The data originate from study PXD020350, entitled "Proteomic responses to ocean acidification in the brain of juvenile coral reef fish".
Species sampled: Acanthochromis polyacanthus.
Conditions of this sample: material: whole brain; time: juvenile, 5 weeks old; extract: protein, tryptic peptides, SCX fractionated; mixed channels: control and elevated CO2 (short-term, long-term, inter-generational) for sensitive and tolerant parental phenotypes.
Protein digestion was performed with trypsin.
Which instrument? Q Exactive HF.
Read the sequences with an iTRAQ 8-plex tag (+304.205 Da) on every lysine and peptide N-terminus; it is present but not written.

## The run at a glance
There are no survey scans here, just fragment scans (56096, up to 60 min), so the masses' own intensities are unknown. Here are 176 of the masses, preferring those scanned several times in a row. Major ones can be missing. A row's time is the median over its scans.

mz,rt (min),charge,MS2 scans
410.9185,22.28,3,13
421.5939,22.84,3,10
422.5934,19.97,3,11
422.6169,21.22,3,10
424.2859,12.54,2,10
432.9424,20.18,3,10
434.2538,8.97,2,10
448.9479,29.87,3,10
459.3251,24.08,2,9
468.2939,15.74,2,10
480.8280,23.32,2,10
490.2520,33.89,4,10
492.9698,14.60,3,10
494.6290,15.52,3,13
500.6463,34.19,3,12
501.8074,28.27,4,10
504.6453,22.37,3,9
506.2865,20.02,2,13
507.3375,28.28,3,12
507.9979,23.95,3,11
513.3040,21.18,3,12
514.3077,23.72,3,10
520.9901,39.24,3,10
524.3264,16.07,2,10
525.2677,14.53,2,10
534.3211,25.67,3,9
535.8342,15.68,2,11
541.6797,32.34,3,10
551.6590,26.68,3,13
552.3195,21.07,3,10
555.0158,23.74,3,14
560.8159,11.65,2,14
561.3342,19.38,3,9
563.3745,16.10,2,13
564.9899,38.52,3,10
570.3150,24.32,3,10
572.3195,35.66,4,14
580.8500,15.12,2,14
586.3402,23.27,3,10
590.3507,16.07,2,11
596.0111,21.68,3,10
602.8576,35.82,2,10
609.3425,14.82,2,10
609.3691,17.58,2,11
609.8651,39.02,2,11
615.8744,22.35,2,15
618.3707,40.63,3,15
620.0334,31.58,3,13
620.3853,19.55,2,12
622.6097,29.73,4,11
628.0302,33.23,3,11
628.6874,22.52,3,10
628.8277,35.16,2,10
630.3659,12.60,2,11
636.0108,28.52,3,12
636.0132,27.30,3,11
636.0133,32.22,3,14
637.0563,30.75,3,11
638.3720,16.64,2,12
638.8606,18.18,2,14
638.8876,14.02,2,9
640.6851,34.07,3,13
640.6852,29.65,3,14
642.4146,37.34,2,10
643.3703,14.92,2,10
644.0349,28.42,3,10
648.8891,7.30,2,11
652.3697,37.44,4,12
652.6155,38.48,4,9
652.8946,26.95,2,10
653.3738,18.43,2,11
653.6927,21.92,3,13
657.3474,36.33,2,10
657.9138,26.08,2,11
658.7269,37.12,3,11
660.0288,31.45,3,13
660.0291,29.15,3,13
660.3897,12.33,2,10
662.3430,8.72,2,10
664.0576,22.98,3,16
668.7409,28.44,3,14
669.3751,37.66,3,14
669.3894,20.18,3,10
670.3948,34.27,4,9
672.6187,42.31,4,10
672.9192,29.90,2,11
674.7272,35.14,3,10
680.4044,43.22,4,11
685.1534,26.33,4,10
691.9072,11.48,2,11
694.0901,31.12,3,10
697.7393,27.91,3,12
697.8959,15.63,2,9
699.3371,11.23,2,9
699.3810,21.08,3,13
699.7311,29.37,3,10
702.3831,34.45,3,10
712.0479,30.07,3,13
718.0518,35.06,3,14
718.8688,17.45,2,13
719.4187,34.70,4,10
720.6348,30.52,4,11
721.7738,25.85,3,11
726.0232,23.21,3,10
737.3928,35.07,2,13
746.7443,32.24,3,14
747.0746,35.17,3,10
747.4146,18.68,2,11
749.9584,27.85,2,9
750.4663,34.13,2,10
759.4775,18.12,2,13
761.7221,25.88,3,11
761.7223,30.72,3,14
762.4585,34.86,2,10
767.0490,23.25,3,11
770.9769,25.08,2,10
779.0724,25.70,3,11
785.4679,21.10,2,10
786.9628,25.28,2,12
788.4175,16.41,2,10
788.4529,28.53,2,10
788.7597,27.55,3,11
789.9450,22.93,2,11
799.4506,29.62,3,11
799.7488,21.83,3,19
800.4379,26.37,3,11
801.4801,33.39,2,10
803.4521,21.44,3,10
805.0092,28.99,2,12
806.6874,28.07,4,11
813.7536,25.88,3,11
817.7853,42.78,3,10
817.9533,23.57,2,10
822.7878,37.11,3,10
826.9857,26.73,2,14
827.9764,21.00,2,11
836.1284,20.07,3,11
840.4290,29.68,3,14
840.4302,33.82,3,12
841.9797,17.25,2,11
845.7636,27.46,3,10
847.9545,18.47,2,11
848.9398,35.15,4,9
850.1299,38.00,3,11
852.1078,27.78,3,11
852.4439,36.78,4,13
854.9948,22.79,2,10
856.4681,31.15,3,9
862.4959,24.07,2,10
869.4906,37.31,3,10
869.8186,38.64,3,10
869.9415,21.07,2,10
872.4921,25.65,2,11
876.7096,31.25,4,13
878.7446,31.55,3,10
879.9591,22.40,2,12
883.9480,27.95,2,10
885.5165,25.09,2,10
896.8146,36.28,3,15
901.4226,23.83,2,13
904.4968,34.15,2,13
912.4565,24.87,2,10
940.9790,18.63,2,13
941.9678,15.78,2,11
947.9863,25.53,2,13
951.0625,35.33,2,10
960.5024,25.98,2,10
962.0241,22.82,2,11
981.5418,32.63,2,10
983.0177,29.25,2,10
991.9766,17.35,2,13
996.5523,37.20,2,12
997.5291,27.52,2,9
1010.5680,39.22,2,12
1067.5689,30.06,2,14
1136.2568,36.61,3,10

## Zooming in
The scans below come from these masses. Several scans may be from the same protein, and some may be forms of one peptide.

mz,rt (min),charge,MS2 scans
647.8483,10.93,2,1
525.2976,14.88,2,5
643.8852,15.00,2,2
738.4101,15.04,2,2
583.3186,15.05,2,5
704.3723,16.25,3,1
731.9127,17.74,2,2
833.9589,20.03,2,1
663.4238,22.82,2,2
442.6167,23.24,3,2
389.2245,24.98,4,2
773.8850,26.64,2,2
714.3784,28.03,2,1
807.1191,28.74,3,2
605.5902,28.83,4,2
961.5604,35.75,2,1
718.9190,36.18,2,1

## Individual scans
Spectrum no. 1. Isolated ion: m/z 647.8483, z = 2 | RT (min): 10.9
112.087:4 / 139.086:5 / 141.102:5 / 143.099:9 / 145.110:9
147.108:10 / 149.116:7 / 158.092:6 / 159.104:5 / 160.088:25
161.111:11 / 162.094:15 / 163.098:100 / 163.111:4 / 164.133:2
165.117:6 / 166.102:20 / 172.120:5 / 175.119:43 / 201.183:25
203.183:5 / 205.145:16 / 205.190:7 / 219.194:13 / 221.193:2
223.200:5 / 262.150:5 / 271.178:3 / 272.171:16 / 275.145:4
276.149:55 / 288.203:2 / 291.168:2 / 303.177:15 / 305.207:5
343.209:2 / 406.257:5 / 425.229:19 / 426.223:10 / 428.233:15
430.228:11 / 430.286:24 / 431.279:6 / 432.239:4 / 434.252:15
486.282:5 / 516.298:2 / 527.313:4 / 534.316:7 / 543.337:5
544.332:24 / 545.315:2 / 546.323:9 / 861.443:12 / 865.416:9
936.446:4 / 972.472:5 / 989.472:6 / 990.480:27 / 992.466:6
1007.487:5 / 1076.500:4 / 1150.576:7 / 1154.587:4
Ion assignments: 175.119 is y1; 990.480 is b7-NH3; 434.252 is b1; 861.443 is y8; 865.416 is b5; 158.092 is y1-NH3; 989.472 is b7-H2O; 406.257 is a1; 1007.487 is b7; 112.087 is immonium R-NH3; 936.446 is b6; 271.178 is y2-NH3; 545.315 is y5; 288.203 is y2
Candidate sequences: {"ETNTDAALR": "99%"}
From: Coatomer subunit epsilon (A0A3Q1GFV4)

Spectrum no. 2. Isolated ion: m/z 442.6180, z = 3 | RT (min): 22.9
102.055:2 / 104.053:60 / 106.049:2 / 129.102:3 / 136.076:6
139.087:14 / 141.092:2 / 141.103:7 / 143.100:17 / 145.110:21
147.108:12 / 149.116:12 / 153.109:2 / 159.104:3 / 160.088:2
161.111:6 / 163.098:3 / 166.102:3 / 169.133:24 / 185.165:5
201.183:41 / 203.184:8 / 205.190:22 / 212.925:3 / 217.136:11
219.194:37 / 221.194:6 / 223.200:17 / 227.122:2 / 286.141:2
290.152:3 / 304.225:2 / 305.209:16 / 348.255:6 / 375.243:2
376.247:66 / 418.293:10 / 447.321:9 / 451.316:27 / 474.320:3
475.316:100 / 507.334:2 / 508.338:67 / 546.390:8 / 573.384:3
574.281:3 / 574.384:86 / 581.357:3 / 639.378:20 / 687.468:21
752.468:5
Ion assignments: 475.316 is b2; 574.384 is b3; 508.338 is y2; 376.247 is b1; 104.053 is immonium M; 451.316 is y1; 687.468 is b4; 639.378 is y3; 305.209 is whole tag; 447.321 is a2; 546.390 is a3; 348.255 is a1; 752.468 is y4
Candidate sequences: {"AVVLMGK": "99%"}
From: 60S acidic ribosomal protein P0 (A0A3Q1EDD3)

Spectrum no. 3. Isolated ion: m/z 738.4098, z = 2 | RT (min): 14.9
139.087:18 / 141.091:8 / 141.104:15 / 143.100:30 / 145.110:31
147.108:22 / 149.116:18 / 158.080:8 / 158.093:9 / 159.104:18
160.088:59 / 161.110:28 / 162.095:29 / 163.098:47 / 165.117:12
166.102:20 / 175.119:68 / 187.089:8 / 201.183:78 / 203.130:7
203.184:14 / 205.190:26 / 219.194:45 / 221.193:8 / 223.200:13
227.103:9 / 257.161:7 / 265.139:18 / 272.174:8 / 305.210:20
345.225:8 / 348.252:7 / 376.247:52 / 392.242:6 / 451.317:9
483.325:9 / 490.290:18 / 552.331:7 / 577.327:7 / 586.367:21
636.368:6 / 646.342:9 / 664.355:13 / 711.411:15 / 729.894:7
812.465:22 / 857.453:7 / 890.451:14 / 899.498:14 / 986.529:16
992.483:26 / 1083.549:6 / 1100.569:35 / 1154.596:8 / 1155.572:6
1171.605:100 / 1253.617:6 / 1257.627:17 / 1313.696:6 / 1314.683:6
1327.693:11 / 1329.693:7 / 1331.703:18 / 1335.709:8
Ion assignments: 175.119 is y1; 376.247 is b1; 1100.569 is y10; 812.465 is y7; 586.367 is y5; 305.210 is whole tag; 490.290 is b2; 986.529 is y9; 890.451 is b6; 899.498 is y8; 664.355 is b4; 158.093 is y1-NH3; 646.342 is b4-H2O; 345.225 is y3; 729.894 is prec-NH3^2+; 577.327 is b3; 257.161 is y2-NH3; 348.252 is a1; 1083.549 is y10-NH3
Candidate sequences: {"ANSSPELQAVR": "99%"}
From: Coatomer subunit epsilon (A0A3Q1GFV4)

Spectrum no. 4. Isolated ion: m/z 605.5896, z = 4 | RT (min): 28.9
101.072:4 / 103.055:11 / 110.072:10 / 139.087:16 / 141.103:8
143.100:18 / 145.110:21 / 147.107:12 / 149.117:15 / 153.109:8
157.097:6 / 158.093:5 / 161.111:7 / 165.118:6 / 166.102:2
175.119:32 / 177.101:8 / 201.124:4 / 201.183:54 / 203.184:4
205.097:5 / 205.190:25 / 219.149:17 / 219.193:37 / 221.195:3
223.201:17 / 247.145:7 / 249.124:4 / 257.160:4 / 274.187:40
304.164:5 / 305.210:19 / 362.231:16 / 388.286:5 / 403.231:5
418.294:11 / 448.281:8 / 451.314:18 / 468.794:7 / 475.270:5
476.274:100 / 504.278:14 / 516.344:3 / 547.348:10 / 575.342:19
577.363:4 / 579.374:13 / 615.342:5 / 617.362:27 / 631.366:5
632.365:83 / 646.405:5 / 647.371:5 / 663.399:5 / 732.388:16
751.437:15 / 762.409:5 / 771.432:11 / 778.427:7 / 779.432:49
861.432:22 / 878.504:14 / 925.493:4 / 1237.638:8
Ion assignments: 476.274 is b2; 632.365 is b4; 779.432 is b5; 274.187 is y2; 175.119 is y1; 617.362 is y5; 861.432 is y7; 575.342 is b3; 219.149 is int FV-CO; 362.231 is b1; 732.388 is y6; 751.437 is a5; 504.278 is y4; 878.504 is b6; 771.432 is y10^2+; 547.348 is a3; 177.101 is int GF-CO; 448.281 is a2; 778.427 is int TKED; 247.145 is int FV; 157.097 is int VG; 403.231 is y3; 205.097 is int GF; 304.164 is int VGF; 663.399 is int TKE; 615.342 is b4-NH3; 158.093 is y1-NH3; 647.371 is y8^2+; 762.409 is b5-NH3; 249.124 is int FT; 257.160 is y2-NH3
Candidate sequences: {"GNVGFVFTKEDLTEVR": "99%"}
From: 60S acidic ribosomal protein P0 (A0A3Q1EDD3)

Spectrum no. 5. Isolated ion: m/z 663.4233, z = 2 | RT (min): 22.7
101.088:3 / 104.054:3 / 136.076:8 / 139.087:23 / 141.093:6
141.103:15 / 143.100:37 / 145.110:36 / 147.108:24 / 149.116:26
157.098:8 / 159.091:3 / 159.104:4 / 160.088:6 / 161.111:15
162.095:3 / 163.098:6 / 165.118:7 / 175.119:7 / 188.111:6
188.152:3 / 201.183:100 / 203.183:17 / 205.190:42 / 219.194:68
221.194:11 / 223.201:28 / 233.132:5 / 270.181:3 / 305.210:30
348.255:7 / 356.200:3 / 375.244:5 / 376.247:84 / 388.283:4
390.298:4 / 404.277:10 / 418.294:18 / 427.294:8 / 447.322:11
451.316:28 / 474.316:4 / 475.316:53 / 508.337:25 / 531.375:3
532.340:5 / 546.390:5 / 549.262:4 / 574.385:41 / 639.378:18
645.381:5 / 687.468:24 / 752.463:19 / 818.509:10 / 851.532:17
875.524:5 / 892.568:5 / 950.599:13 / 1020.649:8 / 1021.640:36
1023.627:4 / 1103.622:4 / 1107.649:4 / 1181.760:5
Same neutral mass as scan 2, at another charge and at about the same time. Shared peaks include that scan's b1, b2, b3, b4, y1, y2, y3 and y4.
Ion assignments: 376.247 is b1; 475.316 is b2; 574.385 is b3; 305.210 is whole tag; 451.316 is y1; 508.337 is y2; 687.468 is b4; 752.463 is y4; 639.378 is y3; 851.532 is y5; 950.599 is y6; 447.322 is a2; 818.509 is b5; 348.255 is a1; 546.390 is a3; 875.524 is b6; 104.054 is immonium M
Candidate sequences: {"AVVLMGK": "99%"}
From: 60S acidic ribosomal protein P0 (A0A3Q1EDD3)

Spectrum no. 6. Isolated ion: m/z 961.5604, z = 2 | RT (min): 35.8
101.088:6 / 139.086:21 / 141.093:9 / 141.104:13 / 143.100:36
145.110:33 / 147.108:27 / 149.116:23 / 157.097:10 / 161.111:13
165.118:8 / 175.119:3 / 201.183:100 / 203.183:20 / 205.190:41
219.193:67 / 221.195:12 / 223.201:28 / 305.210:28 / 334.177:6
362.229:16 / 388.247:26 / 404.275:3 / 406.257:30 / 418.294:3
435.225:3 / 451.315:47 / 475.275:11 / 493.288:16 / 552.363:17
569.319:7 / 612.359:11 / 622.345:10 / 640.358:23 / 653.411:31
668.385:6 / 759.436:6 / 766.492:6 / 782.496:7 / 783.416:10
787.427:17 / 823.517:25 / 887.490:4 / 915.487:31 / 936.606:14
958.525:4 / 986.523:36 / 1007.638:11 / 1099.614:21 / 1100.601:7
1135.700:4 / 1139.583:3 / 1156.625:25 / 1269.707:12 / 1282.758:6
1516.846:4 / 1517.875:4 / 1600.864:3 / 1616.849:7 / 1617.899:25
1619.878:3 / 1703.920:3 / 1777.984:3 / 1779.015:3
Ion assignments: 451.315 is y1; 986.523 is b6; 915.487 is b5; 653.411 is y3; 406.257 is b1; 305.210 is whole tag; 1156.625 is b8; 823.517 is y5; 640.358 is b3; 1099.614 is b7; 787.427 is b4; 552.363 is y2; 493.288 is b2; 936.606 is y6; 1269.707 is b9; 475.275 is b2-H2O; 1007.638 is y7; 612.359 is a3; 622.345 is b3-H2O; 1282.758 is y9; 766.492 is y4; 958.525 is a6; 1516.846 is y11; 887.490 is a5; 1135.700 is y8; 1139.583 is b8-NH3
Candidate sequences: {"TSFFQALGITTK": "99%"}
From: 60S acidic ribosomal protein P0 (A0A3Q1EDD3)

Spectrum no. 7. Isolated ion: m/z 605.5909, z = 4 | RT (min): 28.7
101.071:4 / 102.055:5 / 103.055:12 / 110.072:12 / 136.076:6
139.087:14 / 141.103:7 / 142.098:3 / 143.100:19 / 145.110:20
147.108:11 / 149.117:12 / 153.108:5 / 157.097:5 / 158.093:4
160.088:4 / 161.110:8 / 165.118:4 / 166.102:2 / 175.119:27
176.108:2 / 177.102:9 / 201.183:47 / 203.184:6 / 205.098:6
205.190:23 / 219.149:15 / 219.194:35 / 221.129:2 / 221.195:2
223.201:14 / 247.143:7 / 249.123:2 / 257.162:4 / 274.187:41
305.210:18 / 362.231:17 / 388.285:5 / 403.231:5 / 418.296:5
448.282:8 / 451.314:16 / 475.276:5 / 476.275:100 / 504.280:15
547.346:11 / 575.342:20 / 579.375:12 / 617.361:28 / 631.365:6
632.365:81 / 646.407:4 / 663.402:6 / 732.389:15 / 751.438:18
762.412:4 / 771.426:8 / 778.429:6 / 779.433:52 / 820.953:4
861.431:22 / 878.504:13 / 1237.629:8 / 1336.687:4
The same precursor as scan 4 and at about the same time. Recurring here: that scan's y1, y2, y3, y4, y5, y6, y7 and y10^2+.
Ion assignments: 476.275 is b2; 632.365 is b4; 779.433 is b5; 274.187 is y2; 617.361 is y5; 175.119 is y1; 861.431 is y7; 575.342 is b3; 305.210 is whole tag; 751.438 is a5; 362.231 is b1; 504.280 is y4; 219.149 is int FV-CO; 732.389 is y6; 878.504 is b6; 547.346 is a3; 177.102 is int GF-CO; 771.426 is y10^2+; 448.282 is a2; 247.143 is int FV; 663.402 is int TKE; 205.098 is int GF; 778.429 is int TKED; 157.097 is int VG; 102.055 is immonium E; 403.231 is y3; 762.412 is b5-NH3; 158.093 is y1-NH3; 257.162 is y2-NH3; 820.953 is y11^2+; 221.129 is int FT-CO; 249.123 is int FT
Candidate sequences: {"GNVGFVFTKEDLTEVR": "99%"}
From: 60S acidic ribosomal protein P0 (A0A3Q1EDD3)

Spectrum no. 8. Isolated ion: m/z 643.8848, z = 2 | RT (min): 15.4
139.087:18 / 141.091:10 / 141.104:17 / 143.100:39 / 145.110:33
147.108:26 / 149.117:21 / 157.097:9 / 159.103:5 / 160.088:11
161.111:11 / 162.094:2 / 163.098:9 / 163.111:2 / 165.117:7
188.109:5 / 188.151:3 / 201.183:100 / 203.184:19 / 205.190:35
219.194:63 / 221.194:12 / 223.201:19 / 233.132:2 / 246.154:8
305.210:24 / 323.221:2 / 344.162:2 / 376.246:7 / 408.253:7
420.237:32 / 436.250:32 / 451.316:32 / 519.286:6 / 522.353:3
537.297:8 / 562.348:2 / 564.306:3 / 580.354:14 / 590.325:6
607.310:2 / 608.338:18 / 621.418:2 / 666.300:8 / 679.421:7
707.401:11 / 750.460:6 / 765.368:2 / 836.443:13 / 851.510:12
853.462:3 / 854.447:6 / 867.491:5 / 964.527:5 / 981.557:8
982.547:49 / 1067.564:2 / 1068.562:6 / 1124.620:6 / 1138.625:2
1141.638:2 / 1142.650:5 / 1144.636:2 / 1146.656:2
Ion assignments: no assignments
Candidate sequences: no confident match

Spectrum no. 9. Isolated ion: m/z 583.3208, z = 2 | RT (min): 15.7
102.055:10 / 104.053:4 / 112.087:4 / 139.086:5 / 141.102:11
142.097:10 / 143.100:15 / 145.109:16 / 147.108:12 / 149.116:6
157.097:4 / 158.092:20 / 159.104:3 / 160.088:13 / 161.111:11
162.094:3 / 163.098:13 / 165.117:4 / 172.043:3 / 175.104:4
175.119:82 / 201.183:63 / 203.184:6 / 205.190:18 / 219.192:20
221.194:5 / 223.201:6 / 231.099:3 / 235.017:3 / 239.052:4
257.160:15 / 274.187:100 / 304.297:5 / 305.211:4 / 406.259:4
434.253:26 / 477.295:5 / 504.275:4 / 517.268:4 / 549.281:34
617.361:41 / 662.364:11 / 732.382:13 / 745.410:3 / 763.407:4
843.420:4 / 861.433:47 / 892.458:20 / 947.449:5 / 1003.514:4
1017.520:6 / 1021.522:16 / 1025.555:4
Compared with scan 4, this peptide measures about 1253.70 Da lighter. The peaks in common include that scan's y1, y2, y4, y5 and y6.
Ion assignments: 274.187 is y2; 175.119 is y1; 617.361 is y5; 549.281 is b2; 434.253 is b1; 892.458 is b5; 158.092 is y1-NH3; 257.160 is y2-NH3; 732.382 is y6; 662.364 is b3; 102.055 is immonium E; 112.087 is immonium R-NH3; 763.407 is b4; 406.259 is a1; 305.211 is whole tag; 504.275 is y4; 745.410 is b4-H2O; 231.099 is int TE
Candidate sequences: {"EDLTEVR": "99%"}
From: 60S acidic ribosomal protein P0 (A0A3Q1EDD3)

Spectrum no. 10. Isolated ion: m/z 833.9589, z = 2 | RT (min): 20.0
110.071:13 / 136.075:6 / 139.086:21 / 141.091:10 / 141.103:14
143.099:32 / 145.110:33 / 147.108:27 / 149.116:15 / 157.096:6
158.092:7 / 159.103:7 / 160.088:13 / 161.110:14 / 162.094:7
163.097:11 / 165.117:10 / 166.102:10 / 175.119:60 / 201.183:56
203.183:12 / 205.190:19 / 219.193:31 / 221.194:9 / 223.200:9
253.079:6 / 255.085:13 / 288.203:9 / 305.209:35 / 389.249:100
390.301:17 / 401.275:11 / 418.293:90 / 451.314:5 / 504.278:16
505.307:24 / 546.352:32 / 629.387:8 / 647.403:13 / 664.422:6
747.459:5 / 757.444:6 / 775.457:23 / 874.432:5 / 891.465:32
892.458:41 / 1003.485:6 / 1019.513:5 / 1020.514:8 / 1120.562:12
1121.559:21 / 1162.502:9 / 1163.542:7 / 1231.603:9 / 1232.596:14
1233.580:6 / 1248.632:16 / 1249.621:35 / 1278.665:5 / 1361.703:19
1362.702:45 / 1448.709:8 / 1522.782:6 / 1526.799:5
Ion assignments: no assignments
Candidate sequences: none found
Part of the spectrum fits: IQTQPGYANTLR [z=2] - 175.119 is y1; 288.203 is y2; 389.249 is y3; 546.352 is b2; 647.403 is b3; 775.457 is b4; 891.465 is y8; 1248.632 is y11

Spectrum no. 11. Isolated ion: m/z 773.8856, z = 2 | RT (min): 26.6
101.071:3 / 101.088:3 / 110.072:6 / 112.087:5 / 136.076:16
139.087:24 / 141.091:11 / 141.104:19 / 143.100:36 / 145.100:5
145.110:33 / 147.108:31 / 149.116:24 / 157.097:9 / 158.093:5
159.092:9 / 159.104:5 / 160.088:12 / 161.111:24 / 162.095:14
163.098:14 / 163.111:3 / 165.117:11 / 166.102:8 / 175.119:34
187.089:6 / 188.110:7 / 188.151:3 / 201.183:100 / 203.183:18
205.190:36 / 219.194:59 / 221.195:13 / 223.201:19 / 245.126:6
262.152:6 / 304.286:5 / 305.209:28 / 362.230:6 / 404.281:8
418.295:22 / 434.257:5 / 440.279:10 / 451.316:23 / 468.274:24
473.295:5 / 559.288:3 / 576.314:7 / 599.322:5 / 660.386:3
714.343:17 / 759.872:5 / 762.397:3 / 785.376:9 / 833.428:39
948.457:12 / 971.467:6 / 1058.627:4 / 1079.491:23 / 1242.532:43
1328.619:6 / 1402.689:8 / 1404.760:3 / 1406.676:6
Ion assignments: 833.428 is y7; 175.119 is y1; 468.274 is b1; 1079.491 is y9; 714.343 is b3; 136.076 is immonium Y; 948.457 is y8; 440.279 is a1; 785.376 is b4; 159.092 is immonium W; 576.314 is y5; 245.126 is y2-NH3; 971.467 is b5; 262.152 is y2; 599.322 is b2; 112.087 is immonium R-NH3; 158.093 is y1-NH3; 559.288 is y5-NH3; 762.397 is y6
Candidate sequences: {"YMDAWNTVSR": "99%"}
From: Mitochondrial import inner membrane translocase subunit (A0A3Q1GQF7)

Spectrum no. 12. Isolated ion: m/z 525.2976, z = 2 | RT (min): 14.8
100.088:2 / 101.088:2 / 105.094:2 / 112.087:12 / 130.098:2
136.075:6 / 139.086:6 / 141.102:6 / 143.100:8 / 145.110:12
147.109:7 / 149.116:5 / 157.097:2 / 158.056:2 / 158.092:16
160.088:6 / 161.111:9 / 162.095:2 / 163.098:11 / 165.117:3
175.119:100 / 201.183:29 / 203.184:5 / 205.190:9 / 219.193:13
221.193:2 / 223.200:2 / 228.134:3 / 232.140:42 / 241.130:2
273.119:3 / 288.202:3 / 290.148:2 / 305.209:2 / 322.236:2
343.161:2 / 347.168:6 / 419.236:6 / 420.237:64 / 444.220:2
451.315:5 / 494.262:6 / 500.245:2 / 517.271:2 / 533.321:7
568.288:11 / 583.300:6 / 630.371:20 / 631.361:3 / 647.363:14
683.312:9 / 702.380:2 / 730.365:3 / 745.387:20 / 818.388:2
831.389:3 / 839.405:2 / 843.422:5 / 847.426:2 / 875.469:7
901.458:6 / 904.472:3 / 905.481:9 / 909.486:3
Ion assignments: no assignments
Candidate sequences: no reliable match

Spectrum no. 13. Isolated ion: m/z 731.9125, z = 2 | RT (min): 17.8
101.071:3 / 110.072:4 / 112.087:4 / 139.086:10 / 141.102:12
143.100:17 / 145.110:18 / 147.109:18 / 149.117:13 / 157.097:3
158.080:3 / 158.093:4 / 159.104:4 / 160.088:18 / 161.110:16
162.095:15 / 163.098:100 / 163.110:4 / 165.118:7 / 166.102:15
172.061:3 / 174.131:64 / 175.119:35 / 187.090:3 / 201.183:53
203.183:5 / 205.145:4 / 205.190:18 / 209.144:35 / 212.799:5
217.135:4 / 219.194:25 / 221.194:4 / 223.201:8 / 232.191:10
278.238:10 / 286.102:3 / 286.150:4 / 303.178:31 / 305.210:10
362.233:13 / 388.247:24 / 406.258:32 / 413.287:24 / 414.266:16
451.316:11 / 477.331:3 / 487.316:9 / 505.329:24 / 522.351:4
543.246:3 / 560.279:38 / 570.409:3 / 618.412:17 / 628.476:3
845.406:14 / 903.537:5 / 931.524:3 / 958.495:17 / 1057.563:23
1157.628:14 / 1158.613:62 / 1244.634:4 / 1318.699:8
Ion assignments: 560.279 is y4; 175.119 is y1; 406.258 is b1; 303.178 is y2; 505.329 is b2; 1057.563 is y9; 618.412 is b3; 958.495 is y8; 845.406 is y7; 305.210 is whole tag; 487.316 is b2-H2O; 903.537 is b6; 112.087 is immonium R-NH3; 158.093 is y1-NH3; 286.150 is y2-NH3; 101.071 is immonium Q; 477.331 is a2; 543.246 is y4-NH3
Candidate sequences: {"TVIIGDQEQR": "99%"}
From: ATCAY kinesin light chain interacting caytaxin b (A0A3Q1EN07)

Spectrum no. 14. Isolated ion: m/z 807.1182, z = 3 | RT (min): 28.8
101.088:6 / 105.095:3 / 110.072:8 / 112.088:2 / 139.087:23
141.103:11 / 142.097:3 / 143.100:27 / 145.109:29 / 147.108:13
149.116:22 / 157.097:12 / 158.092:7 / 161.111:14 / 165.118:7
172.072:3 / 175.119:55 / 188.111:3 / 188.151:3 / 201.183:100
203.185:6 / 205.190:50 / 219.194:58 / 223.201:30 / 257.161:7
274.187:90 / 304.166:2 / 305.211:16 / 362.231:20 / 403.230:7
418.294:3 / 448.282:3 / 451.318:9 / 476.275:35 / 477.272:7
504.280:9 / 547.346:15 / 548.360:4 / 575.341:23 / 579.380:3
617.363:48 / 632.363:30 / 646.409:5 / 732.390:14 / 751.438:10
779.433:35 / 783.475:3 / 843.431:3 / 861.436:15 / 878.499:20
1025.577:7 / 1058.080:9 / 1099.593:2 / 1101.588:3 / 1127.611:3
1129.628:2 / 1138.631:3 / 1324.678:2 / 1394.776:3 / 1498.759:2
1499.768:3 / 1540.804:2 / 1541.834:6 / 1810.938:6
Same neutral mass as scan 7, at another charge and at about the same time. Shared peaks include that scan's b6, y1, y2, y3, y4, y5, y6 and y7.
Ion assignments: 274.187 is y2; 175.119 is y1; 617.363 is y5; 476.275 is b2; 779.433 is b5; 632.363 is b4; 575.341 is b3; 362.231 is b1; 878.499 is b6; 305.211 is whole tag; 861.436 is y7; 547.346 is a3; 732.390 is y6; 157.097 is int VG; 751.438 is a5; 504.280 is y4; 403.230 is y3; 257.161 is y2-NH3; 1025.577 is b7; 158.092 is y1-NH3; 1541.834 is y10; 448.282 is a2; 1394.776 is y9; 843.431 is y7-H2O; 112.088 is immonium R-NH3; 304.166 is int VGF
Candidate sequences: {"GNVGFVFTKEDLTEVR": "99%"}
From: 60S acidic ribosomal protein P0 (A0A3Q1EDD3)

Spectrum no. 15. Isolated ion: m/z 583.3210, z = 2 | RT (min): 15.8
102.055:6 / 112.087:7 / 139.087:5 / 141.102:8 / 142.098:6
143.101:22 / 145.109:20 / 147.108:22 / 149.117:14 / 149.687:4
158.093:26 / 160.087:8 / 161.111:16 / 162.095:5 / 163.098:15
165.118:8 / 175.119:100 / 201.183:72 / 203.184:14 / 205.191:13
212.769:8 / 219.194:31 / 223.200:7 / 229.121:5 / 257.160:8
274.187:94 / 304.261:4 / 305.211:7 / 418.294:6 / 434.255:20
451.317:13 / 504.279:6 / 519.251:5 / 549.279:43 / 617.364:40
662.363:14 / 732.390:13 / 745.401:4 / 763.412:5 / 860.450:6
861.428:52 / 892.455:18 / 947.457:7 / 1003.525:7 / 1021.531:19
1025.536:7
The same precursor as scan 9 and at about the same time. Shared peaks include scan 9's b3, b4, b5, y1, y2, y4, y5 and y6.
Ion assignments: 175.119 is y1; 274.187 is y2; 549.279 is b2; 617.364 is y5; 158.093 is y1-NH3; 434.255 is b1; 892.455 is b5; 662.363 is b3; 732.390 is y6; 257.160 is y2-NH3; 112.087 is immonium R-NH3; 305.211 is whole tag; 102.055 is immonium E; 504.279 is y4; 763.412 is b4; 745.401 is b4-H2O
Candidate sequences: {"EDLTEVR": "99%"}
From: 60S acidic ribosomal protein P0 (A0A3Q1EDD3)

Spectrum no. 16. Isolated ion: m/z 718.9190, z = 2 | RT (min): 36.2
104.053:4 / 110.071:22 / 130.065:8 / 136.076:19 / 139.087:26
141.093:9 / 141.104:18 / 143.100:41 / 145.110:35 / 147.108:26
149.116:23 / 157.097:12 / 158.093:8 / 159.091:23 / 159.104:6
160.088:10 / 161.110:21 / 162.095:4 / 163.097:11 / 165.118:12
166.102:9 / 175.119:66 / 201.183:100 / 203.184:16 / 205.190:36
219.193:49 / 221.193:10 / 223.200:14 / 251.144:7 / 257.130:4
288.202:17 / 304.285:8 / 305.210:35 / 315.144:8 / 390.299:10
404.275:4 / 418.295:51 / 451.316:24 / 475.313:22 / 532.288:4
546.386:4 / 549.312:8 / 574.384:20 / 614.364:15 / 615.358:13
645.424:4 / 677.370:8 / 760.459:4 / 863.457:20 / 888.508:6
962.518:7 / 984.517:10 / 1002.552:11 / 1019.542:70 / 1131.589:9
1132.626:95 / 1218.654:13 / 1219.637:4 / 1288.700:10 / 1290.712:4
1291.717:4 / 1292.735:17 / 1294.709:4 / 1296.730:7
Ion assignments: 1132.626 is b7-NH3; 1019.542 is y8; 175.119 is y1; 418.295 is b1; 305.210 is whole tag; 159.091 is immonium W; 475.313 is b2; 863.457 is y6; 574.384 is b3; 288.202 is y2; 1002.552 is b6; 390.299 is a1; 549.312 is y4; 677.370 is y5; 158.093 is y1-NH3; 962.518 is y7; 888.508 is b5; 760.459 is b4; 532.288 is y4-NH3; 546.386 is a3
Candidate sequences: {"LGVWQNFIR": "99%"}
From: Peroxiredoxin-like 2A (A0A3Q1GMI2)

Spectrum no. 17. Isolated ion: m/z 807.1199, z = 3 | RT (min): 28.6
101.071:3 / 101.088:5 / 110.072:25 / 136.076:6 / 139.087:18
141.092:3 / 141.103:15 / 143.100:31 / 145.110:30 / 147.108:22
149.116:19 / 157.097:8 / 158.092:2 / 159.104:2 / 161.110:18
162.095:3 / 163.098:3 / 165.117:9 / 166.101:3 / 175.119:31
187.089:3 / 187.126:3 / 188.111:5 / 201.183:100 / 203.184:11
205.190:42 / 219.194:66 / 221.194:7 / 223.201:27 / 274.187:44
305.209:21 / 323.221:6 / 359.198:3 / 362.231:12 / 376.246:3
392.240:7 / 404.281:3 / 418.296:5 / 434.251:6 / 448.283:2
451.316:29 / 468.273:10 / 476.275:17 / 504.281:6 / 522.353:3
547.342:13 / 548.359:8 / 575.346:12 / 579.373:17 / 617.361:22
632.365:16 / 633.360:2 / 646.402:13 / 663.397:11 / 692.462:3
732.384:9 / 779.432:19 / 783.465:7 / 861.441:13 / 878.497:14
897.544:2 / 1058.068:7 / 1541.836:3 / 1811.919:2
Same neutral mass as scan 7, in a different charge state and at about the same time. Shared peaks include scan 7's b5, b6, y1, y2, y4, y5, y6 and y7.
Ion assignments: 274.187 is y2; 175.119 is y1; 617.361 is y5; 305.209 is whole tag; 779.432 is b5; 476.275 is b2; 632.365 is b4; 878.497 is b6; 861.441 is y7; 547.342 is a3; 362.231 is b1; 575.346 is b3; 663.397 is int TKE; 732.384 is y6; 504.281 is y4; 1541.836 is y10; 448.283 is a2; 158.092 is y1-NH3
Candidate sequences: {"GNVGFVFTKEDLTEVR": "99%"}
From: 60S acidic ribosomal protein P0 (A0A3Q1EDD3)

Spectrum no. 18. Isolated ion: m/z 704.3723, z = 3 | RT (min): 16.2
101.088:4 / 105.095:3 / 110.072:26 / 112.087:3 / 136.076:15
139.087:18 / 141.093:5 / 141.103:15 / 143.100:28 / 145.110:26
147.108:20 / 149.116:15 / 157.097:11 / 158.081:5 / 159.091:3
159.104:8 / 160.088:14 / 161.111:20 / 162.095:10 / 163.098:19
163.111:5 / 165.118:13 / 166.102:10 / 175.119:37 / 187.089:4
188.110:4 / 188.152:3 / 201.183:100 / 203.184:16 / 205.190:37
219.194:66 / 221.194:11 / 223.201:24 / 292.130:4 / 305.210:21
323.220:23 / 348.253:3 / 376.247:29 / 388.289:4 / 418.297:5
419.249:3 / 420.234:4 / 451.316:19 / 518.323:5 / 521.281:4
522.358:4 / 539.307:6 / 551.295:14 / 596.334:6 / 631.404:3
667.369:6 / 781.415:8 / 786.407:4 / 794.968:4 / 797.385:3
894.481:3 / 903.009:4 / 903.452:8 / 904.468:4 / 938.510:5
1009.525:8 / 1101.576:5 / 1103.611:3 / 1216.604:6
Ion assignments: no assignments
Candidate sequences: none found
Part of the spectrum fits: AYGANIDYSEKDR [z=3] - 175.119 is y1; 596.334 is b3; 667.369 is b4; 781.415 is b5; 1009.525 is b7; 1216.604 is y7

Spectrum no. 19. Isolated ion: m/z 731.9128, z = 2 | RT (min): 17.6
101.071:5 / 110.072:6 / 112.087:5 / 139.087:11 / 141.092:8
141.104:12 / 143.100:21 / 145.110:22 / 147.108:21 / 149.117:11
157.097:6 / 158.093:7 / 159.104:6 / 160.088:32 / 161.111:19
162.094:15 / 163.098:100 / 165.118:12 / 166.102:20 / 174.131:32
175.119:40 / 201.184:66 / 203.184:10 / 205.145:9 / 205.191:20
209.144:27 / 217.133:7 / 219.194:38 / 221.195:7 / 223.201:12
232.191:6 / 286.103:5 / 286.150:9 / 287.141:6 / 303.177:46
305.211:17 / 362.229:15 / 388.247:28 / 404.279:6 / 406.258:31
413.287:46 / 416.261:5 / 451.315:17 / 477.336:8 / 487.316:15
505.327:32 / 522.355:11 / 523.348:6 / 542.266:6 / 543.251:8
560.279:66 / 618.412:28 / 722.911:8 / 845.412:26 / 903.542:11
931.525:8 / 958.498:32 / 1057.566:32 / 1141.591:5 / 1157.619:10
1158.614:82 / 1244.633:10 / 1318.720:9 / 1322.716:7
The same precursor as scan 13 and at about the same time. Recurring here: that scan's b3, b6, y1, y2, y4, y7, y8 and y9.
Ion assignments: 560.279 is y4; 303.177 is y2; 175.119 is y1; 505.327 is b2; 1057.566 is y9; 958.498 is y8; 406.258 is b1; 618.412 is b3; 845.412 is y7; 305.211 is whole tag; 487.316 is b2-H2O; 903.542 is b6; 286.150 is y2-NH3; 543.251 is y4-NH3; 477.336 is a2; 722.911 is prec-H2O^2+; 158.093 is y1-NH3; 542.266 is y4-H2O; 112.087 is immonium R-NH3; 101.071 is immonium Q
Candidate sequences: {"TVIIGDQEQR": "99%"}
From: ATCAY kinesin light chain interacting caytaxin b (A0A3Q1EN07)

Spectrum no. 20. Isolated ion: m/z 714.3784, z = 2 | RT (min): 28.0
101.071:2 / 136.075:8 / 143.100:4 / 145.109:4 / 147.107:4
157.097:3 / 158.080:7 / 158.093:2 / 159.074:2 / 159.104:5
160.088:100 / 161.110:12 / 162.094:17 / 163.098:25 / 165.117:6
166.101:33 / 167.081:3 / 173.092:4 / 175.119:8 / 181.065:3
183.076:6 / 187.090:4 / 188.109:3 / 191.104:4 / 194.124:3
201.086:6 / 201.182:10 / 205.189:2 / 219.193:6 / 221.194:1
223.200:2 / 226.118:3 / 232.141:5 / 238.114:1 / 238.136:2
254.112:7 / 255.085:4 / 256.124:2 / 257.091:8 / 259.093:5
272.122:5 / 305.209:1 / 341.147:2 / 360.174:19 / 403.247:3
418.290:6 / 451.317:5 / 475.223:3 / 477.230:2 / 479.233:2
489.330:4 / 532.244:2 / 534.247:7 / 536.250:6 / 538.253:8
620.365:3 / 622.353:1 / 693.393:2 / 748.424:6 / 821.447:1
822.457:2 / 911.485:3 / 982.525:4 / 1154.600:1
Ion assignments: 136.075 is immonium Y; 418.290 is b1; 748.424 is b4; 191.104 is y2; 982.525 is b6; 173.092 is y2-H2O; 489.330 is b2; 620.365 is b3; 911.485 is b5; 101.071 is immonium Q; 305.209 is whole tag
Candidate sequences: {"LAMQYAPSATA": "90%"}
From: Coatomer subunit epsilon (A0A3Q1GFV4)

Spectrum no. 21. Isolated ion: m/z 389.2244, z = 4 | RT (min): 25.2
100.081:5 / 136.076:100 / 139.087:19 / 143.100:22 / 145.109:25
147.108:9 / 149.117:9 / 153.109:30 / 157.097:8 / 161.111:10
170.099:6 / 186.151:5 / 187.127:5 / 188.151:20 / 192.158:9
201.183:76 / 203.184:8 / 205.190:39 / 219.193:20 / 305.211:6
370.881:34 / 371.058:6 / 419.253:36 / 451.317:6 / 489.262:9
Ion assignments: no assignments
Candidate sequences: unidentified

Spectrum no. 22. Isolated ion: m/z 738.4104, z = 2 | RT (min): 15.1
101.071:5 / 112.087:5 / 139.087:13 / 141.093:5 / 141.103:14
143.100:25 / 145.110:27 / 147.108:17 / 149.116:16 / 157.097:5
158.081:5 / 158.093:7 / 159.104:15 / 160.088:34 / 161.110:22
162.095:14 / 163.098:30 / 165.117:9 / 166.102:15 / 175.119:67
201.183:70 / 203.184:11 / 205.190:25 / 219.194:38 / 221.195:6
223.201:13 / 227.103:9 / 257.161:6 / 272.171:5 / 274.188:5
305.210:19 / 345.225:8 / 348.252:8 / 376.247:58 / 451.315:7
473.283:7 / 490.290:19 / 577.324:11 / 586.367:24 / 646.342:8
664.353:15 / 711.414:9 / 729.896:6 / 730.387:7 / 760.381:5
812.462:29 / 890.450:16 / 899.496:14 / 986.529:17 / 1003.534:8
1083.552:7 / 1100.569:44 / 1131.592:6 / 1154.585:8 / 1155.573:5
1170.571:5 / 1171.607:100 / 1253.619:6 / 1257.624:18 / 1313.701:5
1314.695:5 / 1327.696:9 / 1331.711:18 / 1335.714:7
The same precursor as scan 3 and at about the same time. The peaks in common include scan 3's b6, y1, y3, y5, y7, y8, y9 and y10.
Ion assignments: 175.119 is y1; 376.247 is b1; 1100.569 is y10; 812.462 is y7; 586.367 is y5; 490.290 is b2; 305.210 is whole tag; 986.529 is y9; 890.450 is b6; 664.353 is b4; 899.496 is y8; 577.324 is b3; 646.342 is b4-H2O; 345.225 is y3; 348.252 is a1; 1003.534 is b7; 158.093 is y1-NH3; 1083.552 is y10-NH3; 473.283 is y4; 729.896 is prec-NH3^2+; 1131.592 is b8; 257.161 is y2-NH3; 274.188 is y2; 101.071 is immonium Q; 112.087 is immonium R-NH3
Candidate sequences: {"ANSSPELQAVR": "99%"}
From: Coatomer subunit epsilon (A0A3Q1GFV4)

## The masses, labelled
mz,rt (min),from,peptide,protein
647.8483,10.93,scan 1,ETNTDAALR,Coatomer subunit epsilon (A0A3Q1GFV4)
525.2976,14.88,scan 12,unknown,-
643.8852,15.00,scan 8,unknown,-
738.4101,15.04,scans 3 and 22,ANSSPELQAVR,Coatomer subunit epsilon (A0A3Q1GFV4)
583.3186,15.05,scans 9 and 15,EDLTEVR,60S acidic ribosomal protein P0 (A0A3Q1EDD3)
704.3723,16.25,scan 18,unknown,-
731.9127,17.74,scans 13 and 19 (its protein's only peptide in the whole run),TVIIGDQEQR,ATCAY kinesin light chain interacting caytaxin b (A0A3Q1EN07) (rests on one peptide)
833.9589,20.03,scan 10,unknown,-
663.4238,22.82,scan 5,AVVLMGK,60S acidic ribosomal protein P0 (A0A3Q1EDD3)
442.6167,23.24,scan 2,AVVLMGK,60S acidic ribosomal protein P0 (A0A3Q1EDD3)
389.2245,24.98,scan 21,unknown,-
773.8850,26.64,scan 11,YMDAWNTVSR,Mitochondrial import inner membrane translocase subunit (A0A3Q1GQF7)
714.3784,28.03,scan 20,LAMQYAPSATA,Coatomer subunit epsilon (A0A3Q1GFV4)
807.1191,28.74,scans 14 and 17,GNVGFVFTKEDLTEVR,60S acidic ribosomal protein P0 (A0A3Q1EDD3)
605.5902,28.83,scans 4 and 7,GNVGFVFTKEDLTEVR,60S acidic ribosomal protein P0 (A0A3Q1EDD3)
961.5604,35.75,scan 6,TSFFQALGITTK,60S acidic ribosomal protein P0 (A0A3Q1EDD3)
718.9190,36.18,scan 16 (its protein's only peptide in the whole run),LGVWQNFIR,Peroxiredoxin-like 2A (A0A3Q1GMI2) (rests on one peptide)

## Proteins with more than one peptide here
- Scans 1, 3, 20 and 22: 3 peptides of Coatomer subunit epsilon (A0A3Q1GFV4). These scans cover residues 67-77, 122-130 and 292-302 of its 302 residues.
- Scans 2, 4, 5, 6, 7, 9, 14, 15 and 17: 4 peptides of 60S acidic ribosomal protein P0 (A0A3Q1EDD3). These scans cover residues 51-57, 84-99 and 135-146 of its 314 residues.